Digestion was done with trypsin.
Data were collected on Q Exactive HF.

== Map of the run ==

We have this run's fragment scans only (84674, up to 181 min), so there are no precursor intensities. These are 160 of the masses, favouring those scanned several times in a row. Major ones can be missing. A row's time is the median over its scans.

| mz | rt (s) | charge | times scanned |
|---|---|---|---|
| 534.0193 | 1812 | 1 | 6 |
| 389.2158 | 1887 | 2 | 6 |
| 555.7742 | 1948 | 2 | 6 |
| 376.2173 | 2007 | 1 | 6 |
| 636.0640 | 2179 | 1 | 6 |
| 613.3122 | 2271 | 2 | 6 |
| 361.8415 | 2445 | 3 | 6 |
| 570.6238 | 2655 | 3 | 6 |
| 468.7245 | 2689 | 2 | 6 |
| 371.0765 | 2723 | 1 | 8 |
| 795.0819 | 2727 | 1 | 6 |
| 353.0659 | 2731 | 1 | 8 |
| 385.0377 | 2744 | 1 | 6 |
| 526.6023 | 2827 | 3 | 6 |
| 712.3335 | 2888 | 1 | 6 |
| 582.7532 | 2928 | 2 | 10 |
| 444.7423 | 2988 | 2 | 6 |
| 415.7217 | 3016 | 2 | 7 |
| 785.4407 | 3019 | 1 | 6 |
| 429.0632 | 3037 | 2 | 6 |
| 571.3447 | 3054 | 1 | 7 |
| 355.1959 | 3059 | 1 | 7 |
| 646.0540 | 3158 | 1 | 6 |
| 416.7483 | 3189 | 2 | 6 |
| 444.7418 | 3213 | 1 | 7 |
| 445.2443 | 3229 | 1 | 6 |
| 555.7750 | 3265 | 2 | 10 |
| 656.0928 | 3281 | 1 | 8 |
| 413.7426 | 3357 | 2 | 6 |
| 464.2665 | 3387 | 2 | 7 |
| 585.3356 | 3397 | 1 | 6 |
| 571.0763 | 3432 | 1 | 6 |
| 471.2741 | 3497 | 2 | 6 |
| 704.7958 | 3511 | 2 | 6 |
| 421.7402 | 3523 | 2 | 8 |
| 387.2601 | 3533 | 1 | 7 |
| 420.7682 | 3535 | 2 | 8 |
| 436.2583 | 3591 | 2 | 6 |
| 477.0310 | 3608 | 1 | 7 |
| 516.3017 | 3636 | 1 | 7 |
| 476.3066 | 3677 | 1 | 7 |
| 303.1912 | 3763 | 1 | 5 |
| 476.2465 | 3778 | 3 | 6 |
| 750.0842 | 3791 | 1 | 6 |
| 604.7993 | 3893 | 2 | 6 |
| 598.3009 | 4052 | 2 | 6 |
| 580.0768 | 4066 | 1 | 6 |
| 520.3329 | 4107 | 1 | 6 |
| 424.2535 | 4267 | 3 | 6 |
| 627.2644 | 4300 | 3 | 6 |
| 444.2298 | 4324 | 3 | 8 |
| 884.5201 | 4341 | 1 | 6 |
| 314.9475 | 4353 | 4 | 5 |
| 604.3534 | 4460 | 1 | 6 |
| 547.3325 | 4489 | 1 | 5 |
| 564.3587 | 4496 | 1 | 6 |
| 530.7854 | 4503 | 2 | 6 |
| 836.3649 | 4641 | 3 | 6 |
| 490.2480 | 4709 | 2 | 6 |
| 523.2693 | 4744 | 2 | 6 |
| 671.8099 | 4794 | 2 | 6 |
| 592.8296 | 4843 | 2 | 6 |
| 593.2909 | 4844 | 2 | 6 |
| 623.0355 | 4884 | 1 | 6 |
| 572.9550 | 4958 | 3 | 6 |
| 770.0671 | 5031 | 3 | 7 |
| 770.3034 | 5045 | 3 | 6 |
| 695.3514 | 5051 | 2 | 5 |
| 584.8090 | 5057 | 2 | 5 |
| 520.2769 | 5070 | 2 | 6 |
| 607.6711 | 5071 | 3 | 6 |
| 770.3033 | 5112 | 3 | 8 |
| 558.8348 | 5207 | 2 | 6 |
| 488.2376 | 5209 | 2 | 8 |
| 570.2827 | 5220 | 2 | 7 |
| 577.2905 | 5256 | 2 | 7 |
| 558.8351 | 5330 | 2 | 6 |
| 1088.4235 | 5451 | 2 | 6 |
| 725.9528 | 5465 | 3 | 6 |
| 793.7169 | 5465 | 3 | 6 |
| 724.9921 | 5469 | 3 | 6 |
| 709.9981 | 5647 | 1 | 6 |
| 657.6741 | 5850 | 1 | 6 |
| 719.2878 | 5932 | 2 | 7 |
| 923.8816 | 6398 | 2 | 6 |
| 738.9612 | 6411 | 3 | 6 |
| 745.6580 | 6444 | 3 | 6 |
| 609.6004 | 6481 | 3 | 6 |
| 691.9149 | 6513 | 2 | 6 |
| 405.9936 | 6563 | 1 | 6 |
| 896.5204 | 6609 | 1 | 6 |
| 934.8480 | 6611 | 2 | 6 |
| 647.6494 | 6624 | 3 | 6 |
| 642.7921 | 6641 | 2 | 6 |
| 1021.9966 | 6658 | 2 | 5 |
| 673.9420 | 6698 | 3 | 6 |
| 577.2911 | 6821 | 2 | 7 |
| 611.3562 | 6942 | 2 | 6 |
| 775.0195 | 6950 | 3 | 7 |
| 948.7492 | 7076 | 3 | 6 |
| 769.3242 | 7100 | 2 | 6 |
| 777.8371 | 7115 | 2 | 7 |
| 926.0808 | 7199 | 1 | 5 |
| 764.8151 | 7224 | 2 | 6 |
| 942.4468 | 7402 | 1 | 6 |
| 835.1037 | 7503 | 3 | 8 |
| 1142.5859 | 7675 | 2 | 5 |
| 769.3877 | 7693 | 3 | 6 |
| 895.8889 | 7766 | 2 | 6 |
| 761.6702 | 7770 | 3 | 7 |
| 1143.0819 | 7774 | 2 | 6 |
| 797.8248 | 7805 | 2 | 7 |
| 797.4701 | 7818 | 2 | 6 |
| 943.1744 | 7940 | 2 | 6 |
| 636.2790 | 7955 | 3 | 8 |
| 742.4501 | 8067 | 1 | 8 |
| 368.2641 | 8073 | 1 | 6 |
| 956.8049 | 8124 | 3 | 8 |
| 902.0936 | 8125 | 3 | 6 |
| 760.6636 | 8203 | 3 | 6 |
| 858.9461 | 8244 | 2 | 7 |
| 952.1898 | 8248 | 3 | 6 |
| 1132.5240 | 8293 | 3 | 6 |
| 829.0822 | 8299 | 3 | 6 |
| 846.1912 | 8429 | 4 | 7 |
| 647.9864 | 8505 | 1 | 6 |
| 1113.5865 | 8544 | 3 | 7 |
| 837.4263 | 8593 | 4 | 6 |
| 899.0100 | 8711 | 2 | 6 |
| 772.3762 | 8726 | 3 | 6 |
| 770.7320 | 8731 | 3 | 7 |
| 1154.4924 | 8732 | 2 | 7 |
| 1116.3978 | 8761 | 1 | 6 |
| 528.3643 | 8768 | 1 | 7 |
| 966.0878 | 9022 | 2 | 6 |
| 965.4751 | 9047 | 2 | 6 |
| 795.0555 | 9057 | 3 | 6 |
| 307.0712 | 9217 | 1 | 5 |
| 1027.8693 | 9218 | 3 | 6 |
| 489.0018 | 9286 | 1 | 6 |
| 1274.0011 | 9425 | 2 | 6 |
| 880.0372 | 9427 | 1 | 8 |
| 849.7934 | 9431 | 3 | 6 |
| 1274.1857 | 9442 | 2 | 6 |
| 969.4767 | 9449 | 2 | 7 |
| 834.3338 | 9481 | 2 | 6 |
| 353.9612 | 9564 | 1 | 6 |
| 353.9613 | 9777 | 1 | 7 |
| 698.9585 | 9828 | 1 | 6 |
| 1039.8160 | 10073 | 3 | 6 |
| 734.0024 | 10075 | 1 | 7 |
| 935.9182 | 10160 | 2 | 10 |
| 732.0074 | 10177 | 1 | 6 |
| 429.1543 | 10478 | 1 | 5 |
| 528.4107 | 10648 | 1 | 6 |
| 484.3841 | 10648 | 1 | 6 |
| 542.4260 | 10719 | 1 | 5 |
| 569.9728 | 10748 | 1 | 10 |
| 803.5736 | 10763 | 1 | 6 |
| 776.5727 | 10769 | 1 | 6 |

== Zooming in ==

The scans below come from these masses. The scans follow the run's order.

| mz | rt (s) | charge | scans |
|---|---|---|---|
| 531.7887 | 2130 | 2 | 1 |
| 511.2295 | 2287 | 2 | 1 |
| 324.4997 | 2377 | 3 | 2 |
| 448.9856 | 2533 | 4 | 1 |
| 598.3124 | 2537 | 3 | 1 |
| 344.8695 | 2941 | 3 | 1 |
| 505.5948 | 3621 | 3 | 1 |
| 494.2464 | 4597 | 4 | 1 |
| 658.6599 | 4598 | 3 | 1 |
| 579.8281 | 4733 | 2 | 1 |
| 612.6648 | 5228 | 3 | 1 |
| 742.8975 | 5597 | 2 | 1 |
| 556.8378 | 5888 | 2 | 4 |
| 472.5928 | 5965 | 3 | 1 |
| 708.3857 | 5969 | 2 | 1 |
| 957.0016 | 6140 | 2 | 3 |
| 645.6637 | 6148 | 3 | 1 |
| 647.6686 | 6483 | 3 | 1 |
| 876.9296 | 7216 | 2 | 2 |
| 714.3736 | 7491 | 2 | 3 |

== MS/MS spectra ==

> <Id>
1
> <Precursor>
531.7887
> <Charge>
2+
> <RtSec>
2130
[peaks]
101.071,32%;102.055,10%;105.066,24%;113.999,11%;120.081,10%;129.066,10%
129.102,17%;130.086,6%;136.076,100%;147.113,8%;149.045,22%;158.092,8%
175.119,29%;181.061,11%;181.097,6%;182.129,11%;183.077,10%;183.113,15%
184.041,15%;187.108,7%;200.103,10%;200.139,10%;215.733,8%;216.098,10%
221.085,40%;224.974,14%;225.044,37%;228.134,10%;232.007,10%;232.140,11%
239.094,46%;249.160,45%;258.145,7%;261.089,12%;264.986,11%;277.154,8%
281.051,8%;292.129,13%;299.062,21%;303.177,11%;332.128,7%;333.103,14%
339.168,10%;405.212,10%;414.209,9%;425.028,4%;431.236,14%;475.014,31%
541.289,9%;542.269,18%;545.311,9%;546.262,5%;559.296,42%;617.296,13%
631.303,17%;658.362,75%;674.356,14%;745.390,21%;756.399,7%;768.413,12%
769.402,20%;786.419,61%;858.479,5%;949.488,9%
Fragment assignments: y1 175.119 | y2 232.140 | y3 303.177 | y4 431.236 | y5 559.296 | y6 658.362 | y7 786.419 | y8 949.488 | b2 277.154 | b3 405.212 | y1-NH3 158.092 | y4-NH3 414.209 | y5-NH3 542.269 | y7-NH3 769.402 | a2 249.160 | internal AG 129.066 | internal QA 200.103 | internal QV-CO 200.139 | internal QV 228.134 | internal YQ 292.129 | immonium Q 101.071 | immonium Y 136.076
Match: LYQVQQAGR
Confidence in the match: 99%
Other contenders: none in contention

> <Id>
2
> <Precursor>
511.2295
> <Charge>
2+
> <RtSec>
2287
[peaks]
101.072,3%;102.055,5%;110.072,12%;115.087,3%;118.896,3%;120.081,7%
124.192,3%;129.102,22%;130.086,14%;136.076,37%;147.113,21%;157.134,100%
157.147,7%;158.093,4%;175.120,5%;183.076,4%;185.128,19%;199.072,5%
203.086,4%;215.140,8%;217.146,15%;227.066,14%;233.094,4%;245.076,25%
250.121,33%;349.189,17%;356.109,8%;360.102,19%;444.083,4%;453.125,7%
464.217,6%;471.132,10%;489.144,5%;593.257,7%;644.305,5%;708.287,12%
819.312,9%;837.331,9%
Fragment assignments: y1 147.113 | y2 250.121 | y3 349.189 | y4 464.217 | y5 593.257 | y6 708.287 | y7 837.331 | b2 185.128 | y1-H2O 129.102 | y1-NH3 130.086 | y2-NH3 233.094 | y7-H2O 819.312 | a2 157.134 | internal VC 203.086 | internal ED-H2O 227.066 | internal ED 245.076 | internal DED 360.102 | internal EDED 489.144 | immonium E 102.055
Match: ALEDEDVCK
Confidence in the match: 90%
Other contenders: none in contention

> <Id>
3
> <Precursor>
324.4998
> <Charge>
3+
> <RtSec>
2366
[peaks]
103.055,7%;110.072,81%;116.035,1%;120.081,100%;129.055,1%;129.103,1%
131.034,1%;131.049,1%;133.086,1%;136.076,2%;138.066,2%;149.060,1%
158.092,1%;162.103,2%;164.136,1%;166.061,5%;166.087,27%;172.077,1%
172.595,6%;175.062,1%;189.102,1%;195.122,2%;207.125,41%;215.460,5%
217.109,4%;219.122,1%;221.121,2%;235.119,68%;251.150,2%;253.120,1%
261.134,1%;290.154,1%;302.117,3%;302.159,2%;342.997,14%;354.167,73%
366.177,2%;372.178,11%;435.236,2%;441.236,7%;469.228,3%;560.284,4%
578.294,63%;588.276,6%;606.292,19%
Fragment assignments: y1 166.087 | y2 253.120 | b2 235.119 | b3 372.178 | b4 469.228 | b5 606.292 | b2-H2O 217.109 | b3-H2O 354.167 | b5-H2O 588.276 | a2 207.125 | a4 441.236 | a5 578.294 | internal HL 251.150 | internal PHLS 435.236 | immonium H 110.072 | immonium F 120.081
Match: HPHPHLSF
Confidence in the match: 99%
Other contenders: none in contention

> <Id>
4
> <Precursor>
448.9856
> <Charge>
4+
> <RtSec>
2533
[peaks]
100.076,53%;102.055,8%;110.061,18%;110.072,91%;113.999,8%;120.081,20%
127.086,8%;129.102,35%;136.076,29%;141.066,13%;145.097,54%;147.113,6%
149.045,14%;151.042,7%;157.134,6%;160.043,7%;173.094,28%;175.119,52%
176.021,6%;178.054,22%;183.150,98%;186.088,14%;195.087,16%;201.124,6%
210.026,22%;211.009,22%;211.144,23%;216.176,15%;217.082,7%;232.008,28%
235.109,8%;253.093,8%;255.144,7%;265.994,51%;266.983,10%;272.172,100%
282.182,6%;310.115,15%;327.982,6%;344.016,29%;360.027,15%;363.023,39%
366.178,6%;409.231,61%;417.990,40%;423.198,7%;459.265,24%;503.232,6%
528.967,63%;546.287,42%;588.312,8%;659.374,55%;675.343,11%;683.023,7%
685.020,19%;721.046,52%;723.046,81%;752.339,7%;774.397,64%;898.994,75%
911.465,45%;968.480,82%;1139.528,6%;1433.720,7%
Fragment assignments: y1 175.119 | y2 272.172 | y3 409.231 | y4 546.287 | y5 659.374 | y6 774.397 | y7 911.465 | y8 968.480 | b2 173.094 | y2-NH3 255.144 | a2 145.097 | internal PIA 282.182 | internal GHD 310.115 | internal HDI 366.178 | internal LGHD 423.198 | immonium H 110.072
Match: ATPIANGSLGHDIHHPR
Confidence in the match: 99%
Other contenders: none in contention

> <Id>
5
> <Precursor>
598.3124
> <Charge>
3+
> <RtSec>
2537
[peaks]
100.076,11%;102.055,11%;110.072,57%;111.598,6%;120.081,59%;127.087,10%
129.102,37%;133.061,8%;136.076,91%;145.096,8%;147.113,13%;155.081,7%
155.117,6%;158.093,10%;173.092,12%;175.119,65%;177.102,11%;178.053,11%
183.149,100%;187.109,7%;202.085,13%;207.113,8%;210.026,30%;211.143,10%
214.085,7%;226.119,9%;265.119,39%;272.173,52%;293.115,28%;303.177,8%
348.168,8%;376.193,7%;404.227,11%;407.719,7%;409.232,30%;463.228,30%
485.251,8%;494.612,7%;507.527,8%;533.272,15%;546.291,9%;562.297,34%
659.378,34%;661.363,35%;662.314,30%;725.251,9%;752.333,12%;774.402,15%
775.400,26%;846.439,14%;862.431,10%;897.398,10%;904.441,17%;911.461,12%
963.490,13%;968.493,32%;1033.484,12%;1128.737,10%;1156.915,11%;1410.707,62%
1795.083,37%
The same neutral mass as scan 4, in a different charge state and at about the same time. Recurring here: that scan's y1, y2, y3, y4, y5, y6, y7 and y8.
Fragment assignments: y1 175.119 | y2 272.173 | y3 409.232 | y4 546.291 | y5 659.378 | y6 774.402 | y7 911.461 | y8 968.493 | y13 1410.707 | b2 173.092 | y1-NH3 158.093 | b2-H2O 155.081 | a2 145.096 | immonium H 110.072
Match: ATPIANGSLGHDIHHPR
Confidence in the match: 98%
Other contenders: none in contention

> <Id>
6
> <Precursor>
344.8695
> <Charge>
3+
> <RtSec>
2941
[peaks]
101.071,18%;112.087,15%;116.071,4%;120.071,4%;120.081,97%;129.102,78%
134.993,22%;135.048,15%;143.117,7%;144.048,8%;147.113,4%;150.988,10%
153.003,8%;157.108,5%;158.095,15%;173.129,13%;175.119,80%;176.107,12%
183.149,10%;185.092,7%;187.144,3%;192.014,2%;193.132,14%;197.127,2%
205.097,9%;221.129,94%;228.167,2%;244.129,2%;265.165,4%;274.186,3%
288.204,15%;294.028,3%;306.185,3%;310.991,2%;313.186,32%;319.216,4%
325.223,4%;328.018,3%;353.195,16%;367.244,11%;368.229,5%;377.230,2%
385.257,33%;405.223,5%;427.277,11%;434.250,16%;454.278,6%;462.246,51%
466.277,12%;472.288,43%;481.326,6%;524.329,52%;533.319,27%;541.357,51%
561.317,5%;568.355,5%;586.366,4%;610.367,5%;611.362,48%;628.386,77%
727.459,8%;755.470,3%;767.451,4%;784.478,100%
Fragment assignments: y1 175.119 | y2 288.204 | y3 385.257 | y3²⁺ 193.132 | y4 472.288 | y6 628.386 | b3 405.223 | b4 462.246 | b5 561.317 | y1-H2O 157.108 | y1-NH3 158.095 | y3-H2O 367.244 | y3-NH3 368.229 | y4-H2O 454.278 | y6-H2O 610.367 | a3 377.230 | a4 434.250 | a5 533.319 | internal SP 185.092 | internal FG 205.097 | internal GVS 244.129 | immonium R-NH3 112.087 | immonium F 120.081
Match: RTFGVSPLR
Confidence in the match: 99%
Other contenders: none in contention

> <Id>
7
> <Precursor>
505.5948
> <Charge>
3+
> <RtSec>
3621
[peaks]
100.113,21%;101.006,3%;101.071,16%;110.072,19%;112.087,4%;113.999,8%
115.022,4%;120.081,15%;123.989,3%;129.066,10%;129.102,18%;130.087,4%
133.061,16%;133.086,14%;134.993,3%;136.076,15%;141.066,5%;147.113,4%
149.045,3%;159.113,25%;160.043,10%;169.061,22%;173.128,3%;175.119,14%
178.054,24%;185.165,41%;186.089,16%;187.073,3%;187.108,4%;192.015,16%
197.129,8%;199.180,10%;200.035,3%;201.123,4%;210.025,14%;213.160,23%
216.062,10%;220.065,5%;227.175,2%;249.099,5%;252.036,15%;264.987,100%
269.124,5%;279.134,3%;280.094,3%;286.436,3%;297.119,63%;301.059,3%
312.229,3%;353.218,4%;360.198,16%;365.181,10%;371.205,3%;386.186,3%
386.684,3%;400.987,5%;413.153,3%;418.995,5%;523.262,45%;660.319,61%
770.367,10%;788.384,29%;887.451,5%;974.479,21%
Fragment assignments: y1 175.119 | y3 360.198 | y4 523.262 | y5 660.319 | y6 788.384 | y7 887.451 | y8 974.479 | b2 187.073 | y6-NH3²⁺ 386.186 | b2-H2O 169.061 | b3-H2O 297.119 | immonium Q 101.071 | immonium H 110.072 | immonium R-NH3 112.087 | immonium Y 136.076
Match: EGQLISVQHYGQR
Confidence in the match: 99%
Other contenders: none in contention

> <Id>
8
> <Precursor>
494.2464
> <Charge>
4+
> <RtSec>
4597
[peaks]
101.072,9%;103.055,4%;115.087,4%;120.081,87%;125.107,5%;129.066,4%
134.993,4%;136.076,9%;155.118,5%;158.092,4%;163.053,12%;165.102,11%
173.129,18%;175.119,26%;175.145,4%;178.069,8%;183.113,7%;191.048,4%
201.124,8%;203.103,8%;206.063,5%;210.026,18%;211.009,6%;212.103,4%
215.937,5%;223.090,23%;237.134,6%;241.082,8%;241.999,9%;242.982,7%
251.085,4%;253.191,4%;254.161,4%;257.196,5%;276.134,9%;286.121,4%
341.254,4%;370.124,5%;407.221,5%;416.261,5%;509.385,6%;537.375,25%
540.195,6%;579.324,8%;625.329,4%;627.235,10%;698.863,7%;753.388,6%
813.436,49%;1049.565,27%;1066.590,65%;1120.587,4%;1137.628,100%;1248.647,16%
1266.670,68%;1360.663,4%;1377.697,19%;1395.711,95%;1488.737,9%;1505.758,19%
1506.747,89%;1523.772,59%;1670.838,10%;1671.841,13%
Fragment assignments: y1 175.119 | y3 416.261 | y4 579.324 | y6 813.436 | y6²⁺ 407.221 | y8 1066.590 | y9 1137.628 | y10 1266.670 | y11 1395.711 | y12 1523.772 | y13 1670.838 | b2 201.124 | y1-NH3 158.092 | y8-NH3 1049.565 | y10-NH3²⁺ 625.329 | y11-H2O 1377.697 | y12-H2O 1505.758 | y12-NH3 1506.747 | y12-H2O²⁺ 753.388 | b2-H2O 183.113 | b3-H2O 286.121 | a2 173.129 | internal SC-CO 163.053 | internal SC 191.048 | internal CF-CO 223.090 | internal CF 251.085 | internal PR 254.161 | internal FQ 276.134 | immonium Q 101.072 | immonium F 120.081 | immonium Y 136.076 | y13 isotope 1671.841
Match: LSCFQEEAPRPHYQLR
Confidence in the match: 90%
Other contenders: none in contention

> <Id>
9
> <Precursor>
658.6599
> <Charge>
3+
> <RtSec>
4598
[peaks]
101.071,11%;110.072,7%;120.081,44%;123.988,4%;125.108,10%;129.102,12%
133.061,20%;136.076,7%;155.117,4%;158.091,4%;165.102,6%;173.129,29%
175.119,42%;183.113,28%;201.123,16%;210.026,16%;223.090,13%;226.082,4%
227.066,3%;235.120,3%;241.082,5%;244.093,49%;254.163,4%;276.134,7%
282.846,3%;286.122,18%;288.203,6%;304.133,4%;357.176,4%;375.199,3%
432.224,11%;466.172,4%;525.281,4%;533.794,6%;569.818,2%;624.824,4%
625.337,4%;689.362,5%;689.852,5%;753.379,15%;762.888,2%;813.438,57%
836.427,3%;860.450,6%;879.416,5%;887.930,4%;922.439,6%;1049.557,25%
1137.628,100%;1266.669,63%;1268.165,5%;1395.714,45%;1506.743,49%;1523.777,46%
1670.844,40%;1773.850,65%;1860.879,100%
The same neutral mass as scan 8, in a different charge state and at about the same time. Shared peaks include that scan's b2, y1, y6, y9, y10, y11, y12 and y13.
Fragment assignments: y1 175.119 | y2 288.203 | y6 813.438 | y8²⁺ 533.794 | y9 1137.628 | y10 1266.669 | y11 1395.714 | y12 1523.777 | y13 1670.844 | y14 1773.850 | y15 1860.879 | b2 201.123 | b3 304.133 | y1-NH3 158.091 | y8-NH3 1049.557 | y8-NH3²⁺ 525.281 | y11-H2O²⁺ 689.362 | y11-NH3²⁺ 689.852 | y12-NH3 1506.743 | y12-H2O²⁺ 753.379 | y15-NH3²⁺ 922.439 | b2-H2O 183.113 | b3-H2O 286.122 | a2 173.129 | a3 276.134 | internal PH 235.120 | internal PR 254.163 | internal SCFQ 466.172 | immonium Q 101.071 | immonium H 110.072 | immonium F 120.081 | immonium Y 136.076
Match: LSCFQEEAPRPHYQLR
Confidence in the match: 90%
Other contenders: none in contention
Probably mixed in: DQIVDLTVGNNK, 2+, precursor 658.35. Ions: b2 244.093 | b3 357.176 | y3 375.199 | y4 432.224 | y8 860.450

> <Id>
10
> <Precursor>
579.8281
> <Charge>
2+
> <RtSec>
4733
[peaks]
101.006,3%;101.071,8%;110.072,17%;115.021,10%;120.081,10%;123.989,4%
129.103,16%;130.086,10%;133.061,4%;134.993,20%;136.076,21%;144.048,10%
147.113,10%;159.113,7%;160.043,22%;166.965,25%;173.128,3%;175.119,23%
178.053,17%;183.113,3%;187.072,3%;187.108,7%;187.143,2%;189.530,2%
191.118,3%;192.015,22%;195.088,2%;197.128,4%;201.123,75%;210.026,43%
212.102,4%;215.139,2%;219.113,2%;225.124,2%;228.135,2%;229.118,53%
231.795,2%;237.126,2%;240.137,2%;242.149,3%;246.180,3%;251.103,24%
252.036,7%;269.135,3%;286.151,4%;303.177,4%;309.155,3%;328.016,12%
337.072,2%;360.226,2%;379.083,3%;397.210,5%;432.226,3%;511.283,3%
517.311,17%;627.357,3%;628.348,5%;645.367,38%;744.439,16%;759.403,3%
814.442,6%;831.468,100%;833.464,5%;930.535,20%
Fragment assignments: y1 175.119 | y2 303.177 | y4 517.311 | y5 645.367 | y6 744.439 | y7 831.468 | y8 930.535 | b2 229.118 | y2-NH3 286.151 | y5-H2O 627.357 | y5-NH3 628.348 | y7-NH3 814.442 | b4-H2O 397.210 | a2 201.123 | internal VS-CO 159.113 | internal VS 187.108 | internal TL-CO 187.143 | internal TL-H2O 197.128 | internal TL 215.139 | internal VQ 228.135 | internal LQ 242.149 | immonium Q 101.071
Match: DLVSVQTLQR
Confidence in the match: 99%
Other contenders: none in contention

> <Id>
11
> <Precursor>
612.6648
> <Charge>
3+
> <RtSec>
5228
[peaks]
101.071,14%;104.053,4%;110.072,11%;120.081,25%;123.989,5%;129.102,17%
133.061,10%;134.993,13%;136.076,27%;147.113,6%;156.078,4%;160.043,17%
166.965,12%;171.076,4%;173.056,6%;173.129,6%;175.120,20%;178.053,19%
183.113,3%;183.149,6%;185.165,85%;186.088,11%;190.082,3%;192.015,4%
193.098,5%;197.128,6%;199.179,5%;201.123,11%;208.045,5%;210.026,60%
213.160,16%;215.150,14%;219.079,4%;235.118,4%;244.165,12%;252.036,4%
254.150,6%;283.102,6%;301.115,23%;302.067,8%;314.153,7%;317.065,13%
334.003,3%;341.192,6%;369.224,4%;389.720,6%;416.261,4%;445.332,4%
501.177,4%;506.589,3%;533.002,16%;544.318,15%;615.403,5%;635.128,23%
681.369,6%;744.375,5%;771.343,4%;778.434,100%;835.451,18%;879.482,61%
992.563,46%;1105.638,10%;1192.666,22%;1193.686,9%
Fragment assignments: y1 175.120 | y3 416.261 | y4 544.318 | y5 681.369 | y5²⁺ 341.192 | y6 778.434 | y6²⁺ 389.720 | y7 879.482 | y8 992.563 | y9 1105.638 | y10 1192.666 | b2 213.160 | a2 185.165 | internal DG 173.056 | internal SL-CO 173.129 | internal SL-H2O 183.113 | internal GQ 186.088 | internal SL 201.123 | internal MS 219.079 | internal PH 235.118 | internal DGQ 301.115 | immonium Q 101.071 | immonium M 104.053 | immonium H 110.072
Match: LVDGQMSLITPHQQLR
Confidence in the match: 99%
Other contenders: none in contention

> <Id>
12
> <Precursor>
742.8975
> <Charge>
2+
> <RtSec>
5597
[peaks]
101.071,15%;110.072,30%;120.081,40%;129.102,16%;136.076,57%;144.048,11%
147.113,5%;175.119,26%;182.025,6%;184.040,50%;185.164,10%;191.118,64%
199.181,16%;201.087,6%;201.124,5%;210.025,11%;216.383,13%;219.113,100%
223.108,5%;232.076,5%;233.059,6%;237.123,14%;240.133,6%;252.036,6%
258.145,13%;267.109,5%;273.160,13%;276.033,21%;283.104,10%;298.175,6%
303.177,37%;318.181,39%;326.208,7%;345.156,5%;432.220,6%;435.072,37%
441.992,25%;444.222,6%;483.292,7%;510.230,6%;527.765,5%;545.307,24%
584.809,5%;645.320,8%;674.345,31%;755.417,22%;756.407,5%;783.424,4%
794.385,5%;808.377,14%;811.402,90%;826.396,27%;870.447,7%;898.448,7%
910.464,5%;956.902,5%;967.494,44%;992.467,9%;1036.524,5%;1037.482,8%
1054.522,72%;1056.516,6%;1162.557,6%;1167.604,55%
Fragment assignments: y1 175.119 | y2 303.177 | y3 432.220 | y4 545.307 | y5 674.345 | y6 811.402 | y7 910.464 | y8 967.494 | y9 1054.522 | y9²⁺ 527.765 | y10 1167.604 | b2 219.113 | b3 318.181 | y6-NH3 794.385 | y9-H2O 1036.524 | y9-NH3 1037.482 | a2 191.118 | internal LS 201.124 | internal LSG-H2O 240.133 | internal LSG 258.145 | internal HE 267.109 | immonium Q 101.071 | immonium H 110.072 | immonium F 120.081
Match: AFVLSGVHELEQR
Confidence in the match: 99%
Other contenders: none in contention

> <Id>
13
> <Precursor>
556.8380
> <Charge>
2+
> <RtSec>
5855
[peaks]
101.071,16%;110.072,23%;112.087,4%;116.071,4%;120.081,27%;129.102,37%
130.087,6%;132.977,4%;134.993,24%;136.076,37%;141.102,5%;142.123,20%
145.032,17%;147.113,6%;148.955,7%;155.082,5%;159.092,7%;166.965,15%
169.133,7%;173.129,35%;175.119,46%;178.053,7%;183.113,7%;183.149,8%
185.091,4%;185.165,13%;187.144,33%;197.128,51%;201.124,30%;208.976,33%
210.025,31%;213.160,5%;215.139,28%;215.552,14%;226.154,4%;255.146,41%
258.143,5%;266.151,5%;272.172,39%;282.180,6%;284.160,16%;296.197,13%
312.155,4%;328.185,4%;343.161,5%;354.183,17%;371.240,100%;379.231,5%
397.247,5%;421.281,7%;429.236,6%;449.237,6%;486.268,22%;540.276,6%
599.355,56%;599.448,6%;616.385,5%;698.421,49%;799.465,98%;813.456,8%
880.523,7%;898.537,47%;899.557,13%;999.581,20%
Fragment assignments: y1 175.119 | y2 272.172 | y3 371.240 | y4 486.268 | y5 599.355 | y6 698.421 | y7 799.465 | y8 898.537 | y9 999.581 | b2 215.139 | y2-NH3 255.146 | y8-H2O 880.523 | b2-H2O 197.128 | b3-H2O 296.197 | b4-H2O 397.247 | a2 187.144 | internal TV-CO 173.129 | internal TV-H2O 183.113 | internal VL-CO 185.165 | internal TV 201.124 | internal VL 213.160 | internal DVP 312.155 | internal VLD 328.185 | internal TVLD 429.236 | immonium R-NH3 112.087
Match: ITVTVLDVPR
Confidence in the match: 99%
Other contenders: none in contention

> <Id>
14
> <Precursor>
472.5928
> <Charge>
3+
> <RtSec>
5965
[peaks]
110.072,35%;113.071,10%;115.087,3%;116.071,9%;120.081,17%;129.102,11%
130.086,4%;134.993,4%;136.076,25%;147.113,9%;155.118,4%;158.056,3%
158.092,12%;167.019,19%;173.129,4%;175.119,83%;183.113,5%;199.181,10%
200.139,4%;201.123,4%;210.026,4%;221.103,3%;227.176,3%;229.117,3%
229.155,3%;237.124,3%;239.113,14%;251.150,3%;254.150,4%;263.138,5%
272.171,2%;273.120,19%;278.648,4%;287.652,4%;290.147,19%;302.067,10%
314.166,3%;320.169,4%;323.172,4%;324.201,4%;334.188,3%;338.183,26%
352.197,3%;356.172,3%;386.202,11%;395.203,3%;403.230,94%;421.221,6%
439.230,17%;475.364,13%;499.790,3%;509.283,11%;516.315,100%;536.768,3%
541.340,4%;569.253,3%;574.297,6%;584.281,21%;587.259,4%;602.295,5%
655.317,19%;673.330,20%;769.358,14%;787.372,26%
Fragment assignments: y1 175.119 | y2 290.147 | y3 403.230 | y4 516.315 | b2 201.123 | b3 338.183 | b4 439.230 | b5 602.295 | b6 673.330 | b7 787.372 | y1-NH3 158.092 | y2-NH3 273.120 | y3-NH3 386.202 | b2-H2O 183.113 | b3-H2O 320.169 | b4-H2O 421.221 | b5-H2O 584.281 | b6-H2O 655.317 | b7-H2O 769.358 | a2 173.129 | a5 574.297 | internal IL-CO 199.181 | internal HT-H2O 221.103 | internal IL 227.176 | internal LD 229.117 | internal HT 239.113 | internal LH 251.150 | internal LHT-H2O 334.188 | internal LHT 352.197 | immonium H 110.072 | immonium Y 136.076
Match: SLHTYANILLDR
Confidence in the match: 99%
Other contenders: none in contention

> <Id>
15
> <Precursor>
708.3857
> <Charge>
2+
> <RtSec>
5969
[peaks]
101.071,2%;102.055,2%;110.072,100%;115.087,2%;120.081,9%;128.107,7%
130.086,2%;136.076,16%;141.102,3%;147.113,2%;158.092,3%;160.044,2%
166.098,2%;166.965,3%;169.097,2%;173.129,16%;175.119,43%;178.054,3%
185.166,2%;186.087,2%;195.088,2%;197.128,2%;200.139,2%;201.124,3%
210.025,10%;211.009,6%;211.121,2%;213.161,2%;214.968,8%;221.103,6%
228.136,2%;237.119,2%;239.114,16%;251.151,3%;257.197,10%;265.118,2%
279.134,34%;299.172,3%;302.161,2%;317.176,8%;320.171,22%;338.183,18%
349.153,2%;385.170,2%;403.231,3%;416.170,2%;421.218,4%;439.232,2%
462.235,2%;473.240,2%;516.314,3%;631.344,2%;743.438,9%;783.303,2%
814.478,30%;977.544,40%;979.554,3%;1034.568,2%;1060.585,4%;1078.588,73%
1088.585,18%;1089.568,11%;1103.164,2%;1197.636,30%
The same neutral mass as scan 14, in a different charge state and at about the same time. The peaks in common include scan 14's b2, b3, b4, y1, y3 and y4.
Fragment assignments: y1 175.119 | y3 403.231 | y4 516.314 | y6 743.438 | y7 814.478 | y8 977.544 | y9 1078.588 | b2 201.124 | b3 338.183 | b4 439.232 | y1-NH3 158.092 | y9-H2O 1060.585 | y10-H2O 1197.636 | b3-H2O 320.171 | b4-H2O 421.218 | a2 173.129 | internal AN 186.087 | internal NI-CO 200.139 | internal HT-CO 211.121 | internal HT-H2O 221.103 | internal NI 228.136 | internal HT 239.114 | internal LH 251.151 | internal TY 265.118 | internal ANI 299.172 | internal YAN 349.153 | internal YANI 462.235 | immonium H 110.072 | immonium Y 136.076
Match: SLHTYANILLDR
Confidence in the match: 99%
Other contenders: none in contention

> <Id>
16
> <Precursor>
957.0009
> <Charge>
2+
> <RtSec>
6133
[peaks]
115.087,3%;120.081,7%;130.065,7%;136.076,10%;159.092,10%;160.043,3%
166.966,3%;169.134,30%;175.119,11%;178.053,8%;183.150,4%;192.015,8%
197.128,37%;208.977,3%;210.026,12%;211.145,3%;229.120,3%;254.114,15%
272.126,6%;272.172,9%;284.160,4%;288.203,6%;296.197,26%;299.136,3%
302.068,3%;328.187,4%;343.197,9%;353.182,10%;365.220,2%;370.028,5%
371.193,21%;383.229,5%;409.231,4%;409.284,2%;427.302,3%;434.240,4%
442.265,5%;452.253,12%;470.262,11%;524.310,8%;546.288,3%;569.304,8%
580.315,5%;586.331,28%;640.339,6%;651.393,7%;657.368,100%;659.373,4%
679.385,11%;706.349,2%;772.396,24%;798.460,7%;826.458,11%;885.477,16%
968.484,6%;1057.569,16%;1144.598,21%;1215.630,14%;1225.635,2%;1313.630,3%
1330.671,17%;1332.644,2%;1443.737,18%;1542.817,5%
Fragment assignments: y1 175.119 | y2 288.203 | y5 586.331 | y6 657.368 | y7 772.396 | y8 885.477 | y10 1057.569 | y11 1144.598 | y12 1215.630 | y13 1330.671 | y14 1443.737 | y15 1542.817 | b3 272.126 | b4 371.193 | b5 470.262 | y5-NH3 569.304 | y6-NH3 640.339 | y13-NH3 1313.630 | b3-H2O 254.114 | b4-H2O 353.182 | b5-H2O 452.253 | a4 343.197 | a5 442.265 | internal PV-CO 169.134 | internal PV 197.128 | internal ID 229.120 | internal SPV 284.160 | internal PVV 296.197 | internal PSN 299.136 | internal VID 328.187 | internal SPVV 383.229 | internal PVVI 409.284 | internal PVVID 524.310
Match: SSPVVIDASTAIDAPSNLR
Confidence in the match: 99%
Other contenders: none in contention

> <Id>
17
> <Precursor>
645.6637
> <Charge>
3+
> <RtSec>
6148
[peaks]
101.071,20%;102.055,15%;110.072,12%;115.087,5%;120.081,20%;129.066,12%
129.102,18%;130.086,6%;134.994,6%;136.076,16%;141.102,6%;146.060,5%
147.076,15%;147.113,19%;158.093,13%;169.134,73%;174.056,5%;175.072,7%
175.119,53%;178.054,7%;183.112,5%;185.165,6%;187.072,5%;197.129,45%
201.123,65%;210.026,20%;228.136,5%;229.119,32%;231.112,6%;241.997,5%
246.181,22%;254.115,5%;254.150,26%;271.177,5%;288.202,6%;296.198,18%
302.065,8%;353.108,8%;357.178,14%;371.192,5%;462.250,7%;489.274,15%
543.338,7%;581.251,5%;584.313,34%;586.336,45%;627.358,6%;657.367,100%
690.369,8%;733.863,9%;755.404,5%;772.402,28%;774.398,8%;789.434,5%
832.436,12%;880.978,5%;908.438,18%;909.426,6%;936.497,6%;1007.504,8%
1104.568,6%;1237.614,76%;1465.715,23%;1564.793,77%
Relative to scan 16, the neutral mass is about 21.98 Da heavier. Shared peaks include scan 16's b4, y1, y2, y5 and y6. Moved by the same mass: scan 16's y12 to 1237.614, y14 to 1465.715, y15 to 1564.793.
Fragment assignments: y1 175.119 | y2 288.202 | y4 489.274 | y5 586.336 | y6 657.367 | y12 1237.614 | y14 1465.715 | y15 1564.793 | y16²⁺ 832.436 | b2 175.072 | b4 371.192 | y1-NH3 158.093 | y2-NH3 271.177 | y15-NH3²⁺ 774.398 | b3-H2O 254.115 | a2 147.076 | internal PV-CO 169.134 | internal DA 187.072 | internal PV 197.129 | internal ID-CO 201.123 | internal NL 228.136 | internal ID 229.119 | internal PVV 296.198
Match: SSPVVIDASTAIDAPSNLR, carrying a sodium ion in place of a proton (+21.982 Da) at an undetermined site
Confidence in the match: 90%
Other contenders: none in contention

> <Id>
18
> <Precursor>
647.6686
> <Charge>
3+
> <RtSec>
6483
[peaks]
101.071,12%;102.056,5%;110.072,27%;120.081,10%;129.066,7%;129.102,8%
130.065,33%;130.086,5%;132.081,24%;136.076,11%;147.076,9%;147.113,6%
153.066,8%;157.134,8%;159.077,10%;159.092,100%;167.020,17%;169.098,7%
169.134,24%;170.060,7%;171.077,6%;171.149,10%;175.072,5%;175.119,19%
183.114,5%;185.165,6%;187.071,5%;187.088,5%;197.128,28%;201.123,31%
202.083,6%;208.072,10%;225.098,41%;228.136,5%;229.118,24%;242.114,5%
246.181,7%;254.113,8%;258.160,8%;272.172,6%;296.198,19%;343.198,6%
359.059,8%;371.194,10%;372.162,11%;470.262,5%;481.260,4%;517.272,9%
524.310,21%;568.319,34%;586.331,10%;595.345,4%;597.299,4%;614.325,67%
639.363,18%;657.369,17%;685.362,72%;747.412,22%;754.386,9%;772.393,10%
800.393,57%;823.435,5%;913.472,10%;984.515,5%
Against scan 16, this peptide measures about 28.00 Da heavier. Shared peaks include that scan's b4, b5 and y1. Shifted by that mass: scan 16's y5 to 614.325, y6 to 685.362, y7 to 800.393, y8 to 913.472.
Fragment assignments: y1 175.119 | y4 517.272 | y5 614.325 | y6 685.362 | y7 800.393 | y8 913.472 | y9 984.515 | b2 175.072 | b4 371.194 | b5 470.262 | y5-NH3 597.299 | b3-H2O 254.113 | a2 147.076 | a4 343.198 | internal PVV 296.198 | internal PVVID 524.310 | internal PVVIDA 595.345
Match: SSPVVIDASTAIDAPS(+27.99)NLR
Confidence in the match: 85%
Other contenders: another sequence or form (15%)

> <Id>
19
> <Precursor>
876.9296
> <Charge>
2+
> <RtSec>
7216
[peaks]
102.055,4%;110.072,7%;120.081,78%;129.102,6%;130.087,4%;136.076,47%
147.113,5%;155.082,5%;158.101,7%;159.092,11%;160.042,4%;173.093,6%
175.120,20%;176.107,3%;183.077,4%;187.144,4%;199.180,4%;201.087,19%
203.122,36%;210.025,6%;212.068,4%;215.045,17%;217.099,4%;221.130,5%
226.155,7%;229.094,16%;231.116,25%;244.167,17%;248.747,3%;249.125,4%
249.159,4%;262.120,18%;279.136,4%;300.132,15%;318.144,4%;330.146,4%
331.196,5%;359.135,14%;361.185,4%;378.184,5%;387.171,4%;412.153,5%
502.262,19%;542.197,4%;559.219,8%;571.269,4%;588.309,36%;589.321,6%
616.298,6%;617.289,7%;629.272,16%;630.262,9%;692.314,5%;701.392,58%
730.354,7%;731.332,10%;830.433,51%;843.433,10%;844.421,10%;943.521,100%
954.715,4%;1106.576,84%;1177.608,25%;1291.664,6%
Fragment assignments: y1 175.120 | y3 361.185 | y6 588.309 | y7 701.392 | y8 830.433 | y9 943.521 | y10 1106.576 | y11 1177.608 | y11²⁺ 589.321 | y12 1291.664 | b2 201.087 | b2-H2O 183.077 | b3-H2O 330.146 | b5-NH3 559.219 | b6-H2O 629.272 | b6-NH3 630.262 | a1 102.055 | a2 173.093 | internal NN 229.094 | internal FN 262.120 | internal NNA 300.132 | immonium F 120.081 | immonium Y 136.076
Match: EAFNNAYLELGGLGER
Confidence in the match: 98%
Other contenders: none in contention

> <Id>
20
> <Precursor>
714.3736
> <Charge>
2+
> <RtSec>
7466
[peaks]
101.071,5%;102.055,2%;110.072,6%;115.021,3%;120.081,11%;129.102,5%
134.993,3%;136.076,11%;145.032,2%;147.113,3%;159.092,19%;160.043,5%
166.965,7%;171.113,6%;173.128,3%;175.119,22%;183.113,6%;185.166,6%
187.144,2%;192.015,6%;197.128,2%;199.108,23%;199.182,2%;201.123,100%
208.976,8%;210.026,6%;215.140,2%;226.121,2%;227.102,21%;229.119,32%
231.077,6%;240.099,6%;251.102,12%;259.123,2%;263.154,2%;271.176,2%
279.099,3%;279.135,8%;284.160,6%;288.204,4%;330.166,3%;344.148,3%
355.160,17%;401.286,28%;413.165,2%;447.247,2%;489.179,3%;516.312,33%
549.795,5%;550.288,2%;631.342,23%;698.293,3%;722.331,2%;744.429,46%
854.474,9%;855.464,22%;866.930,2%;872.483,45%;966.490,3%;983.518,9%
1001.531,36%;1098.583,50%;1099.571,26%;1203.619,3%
Fragment assignments: y1 175.119 | y2 288.204 | y3 401.286 | y4 516.312 | y5 631.342 | y6 744.429 | y7 872.483 | y8 1001.531 | y9 1098.583 | y9²⁺ 549.795 | b2 229.119 | b3 330.166 | y2-NH3 271.176 | y7-H2O 854.474 | y7-NH3 855.464 | y8-H2O 983.518 | a2 201.123 | internal TP-CO 171.113 | internal IT-CO 187.144 | internal IT-H2O 197.128 | internal TP 199.108 | internal IT 215.140 | internal PE 227.102 | internal LDD 344.148 | internal PEQ 355.160 | immonium Q 101.071 | immonium E 102.055
Match: DITPEQLDDILR
Confidence in the match: 99%
Other contenders: none in contention

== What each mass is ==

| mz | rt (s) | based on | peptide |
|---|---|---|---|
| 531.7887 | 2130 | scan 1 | LYQVQQAGR |
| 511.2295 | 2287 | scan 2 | ALEDEDVCK |
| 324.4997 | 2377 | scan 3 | HPHPHLSF |
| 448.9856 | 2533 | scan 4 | ATPIANGSLGHDIHHPR |
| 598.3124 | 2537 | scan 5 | ATPIANGSLGHDIHHPR |
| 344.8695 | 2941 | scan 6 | RTFGVSPLR |
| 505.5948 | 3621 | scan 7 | EGQLISVQHYGQR |
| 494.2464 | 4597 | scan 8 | LSCFQEEAPRPHYQLR |
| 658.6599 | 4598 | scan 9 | LSCFQEEAPRPHYQLR |
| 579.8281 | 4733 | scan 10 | DLVSVQTLQR |
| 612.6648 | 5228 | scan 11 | LVDGQMSLITPHQQLR |
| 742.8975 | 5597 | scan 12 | AFVLSGVHELEQR |
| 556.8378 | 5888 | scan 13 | ITVTVLDVPR |
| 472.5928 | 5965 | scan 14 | SLHTYANILLDR |
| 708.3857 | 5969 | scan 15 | SLHTYANILLDR |
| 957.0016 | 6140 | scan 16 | SSPVVIDASTAIDAPSNLR |
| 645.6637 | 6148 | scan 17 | SSPVVIDASTAIDAPSNLR with a sodium ion in place of a proton (+21.982 Da) (unlocalised) |
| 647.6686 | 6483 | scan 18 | SSPVVIDASTAIDAPS(+27.99)NLR |
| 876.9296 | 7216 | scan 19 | EAFNNAYLELGGLGER |
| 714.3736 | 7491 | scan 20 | DITPEQLDDILR |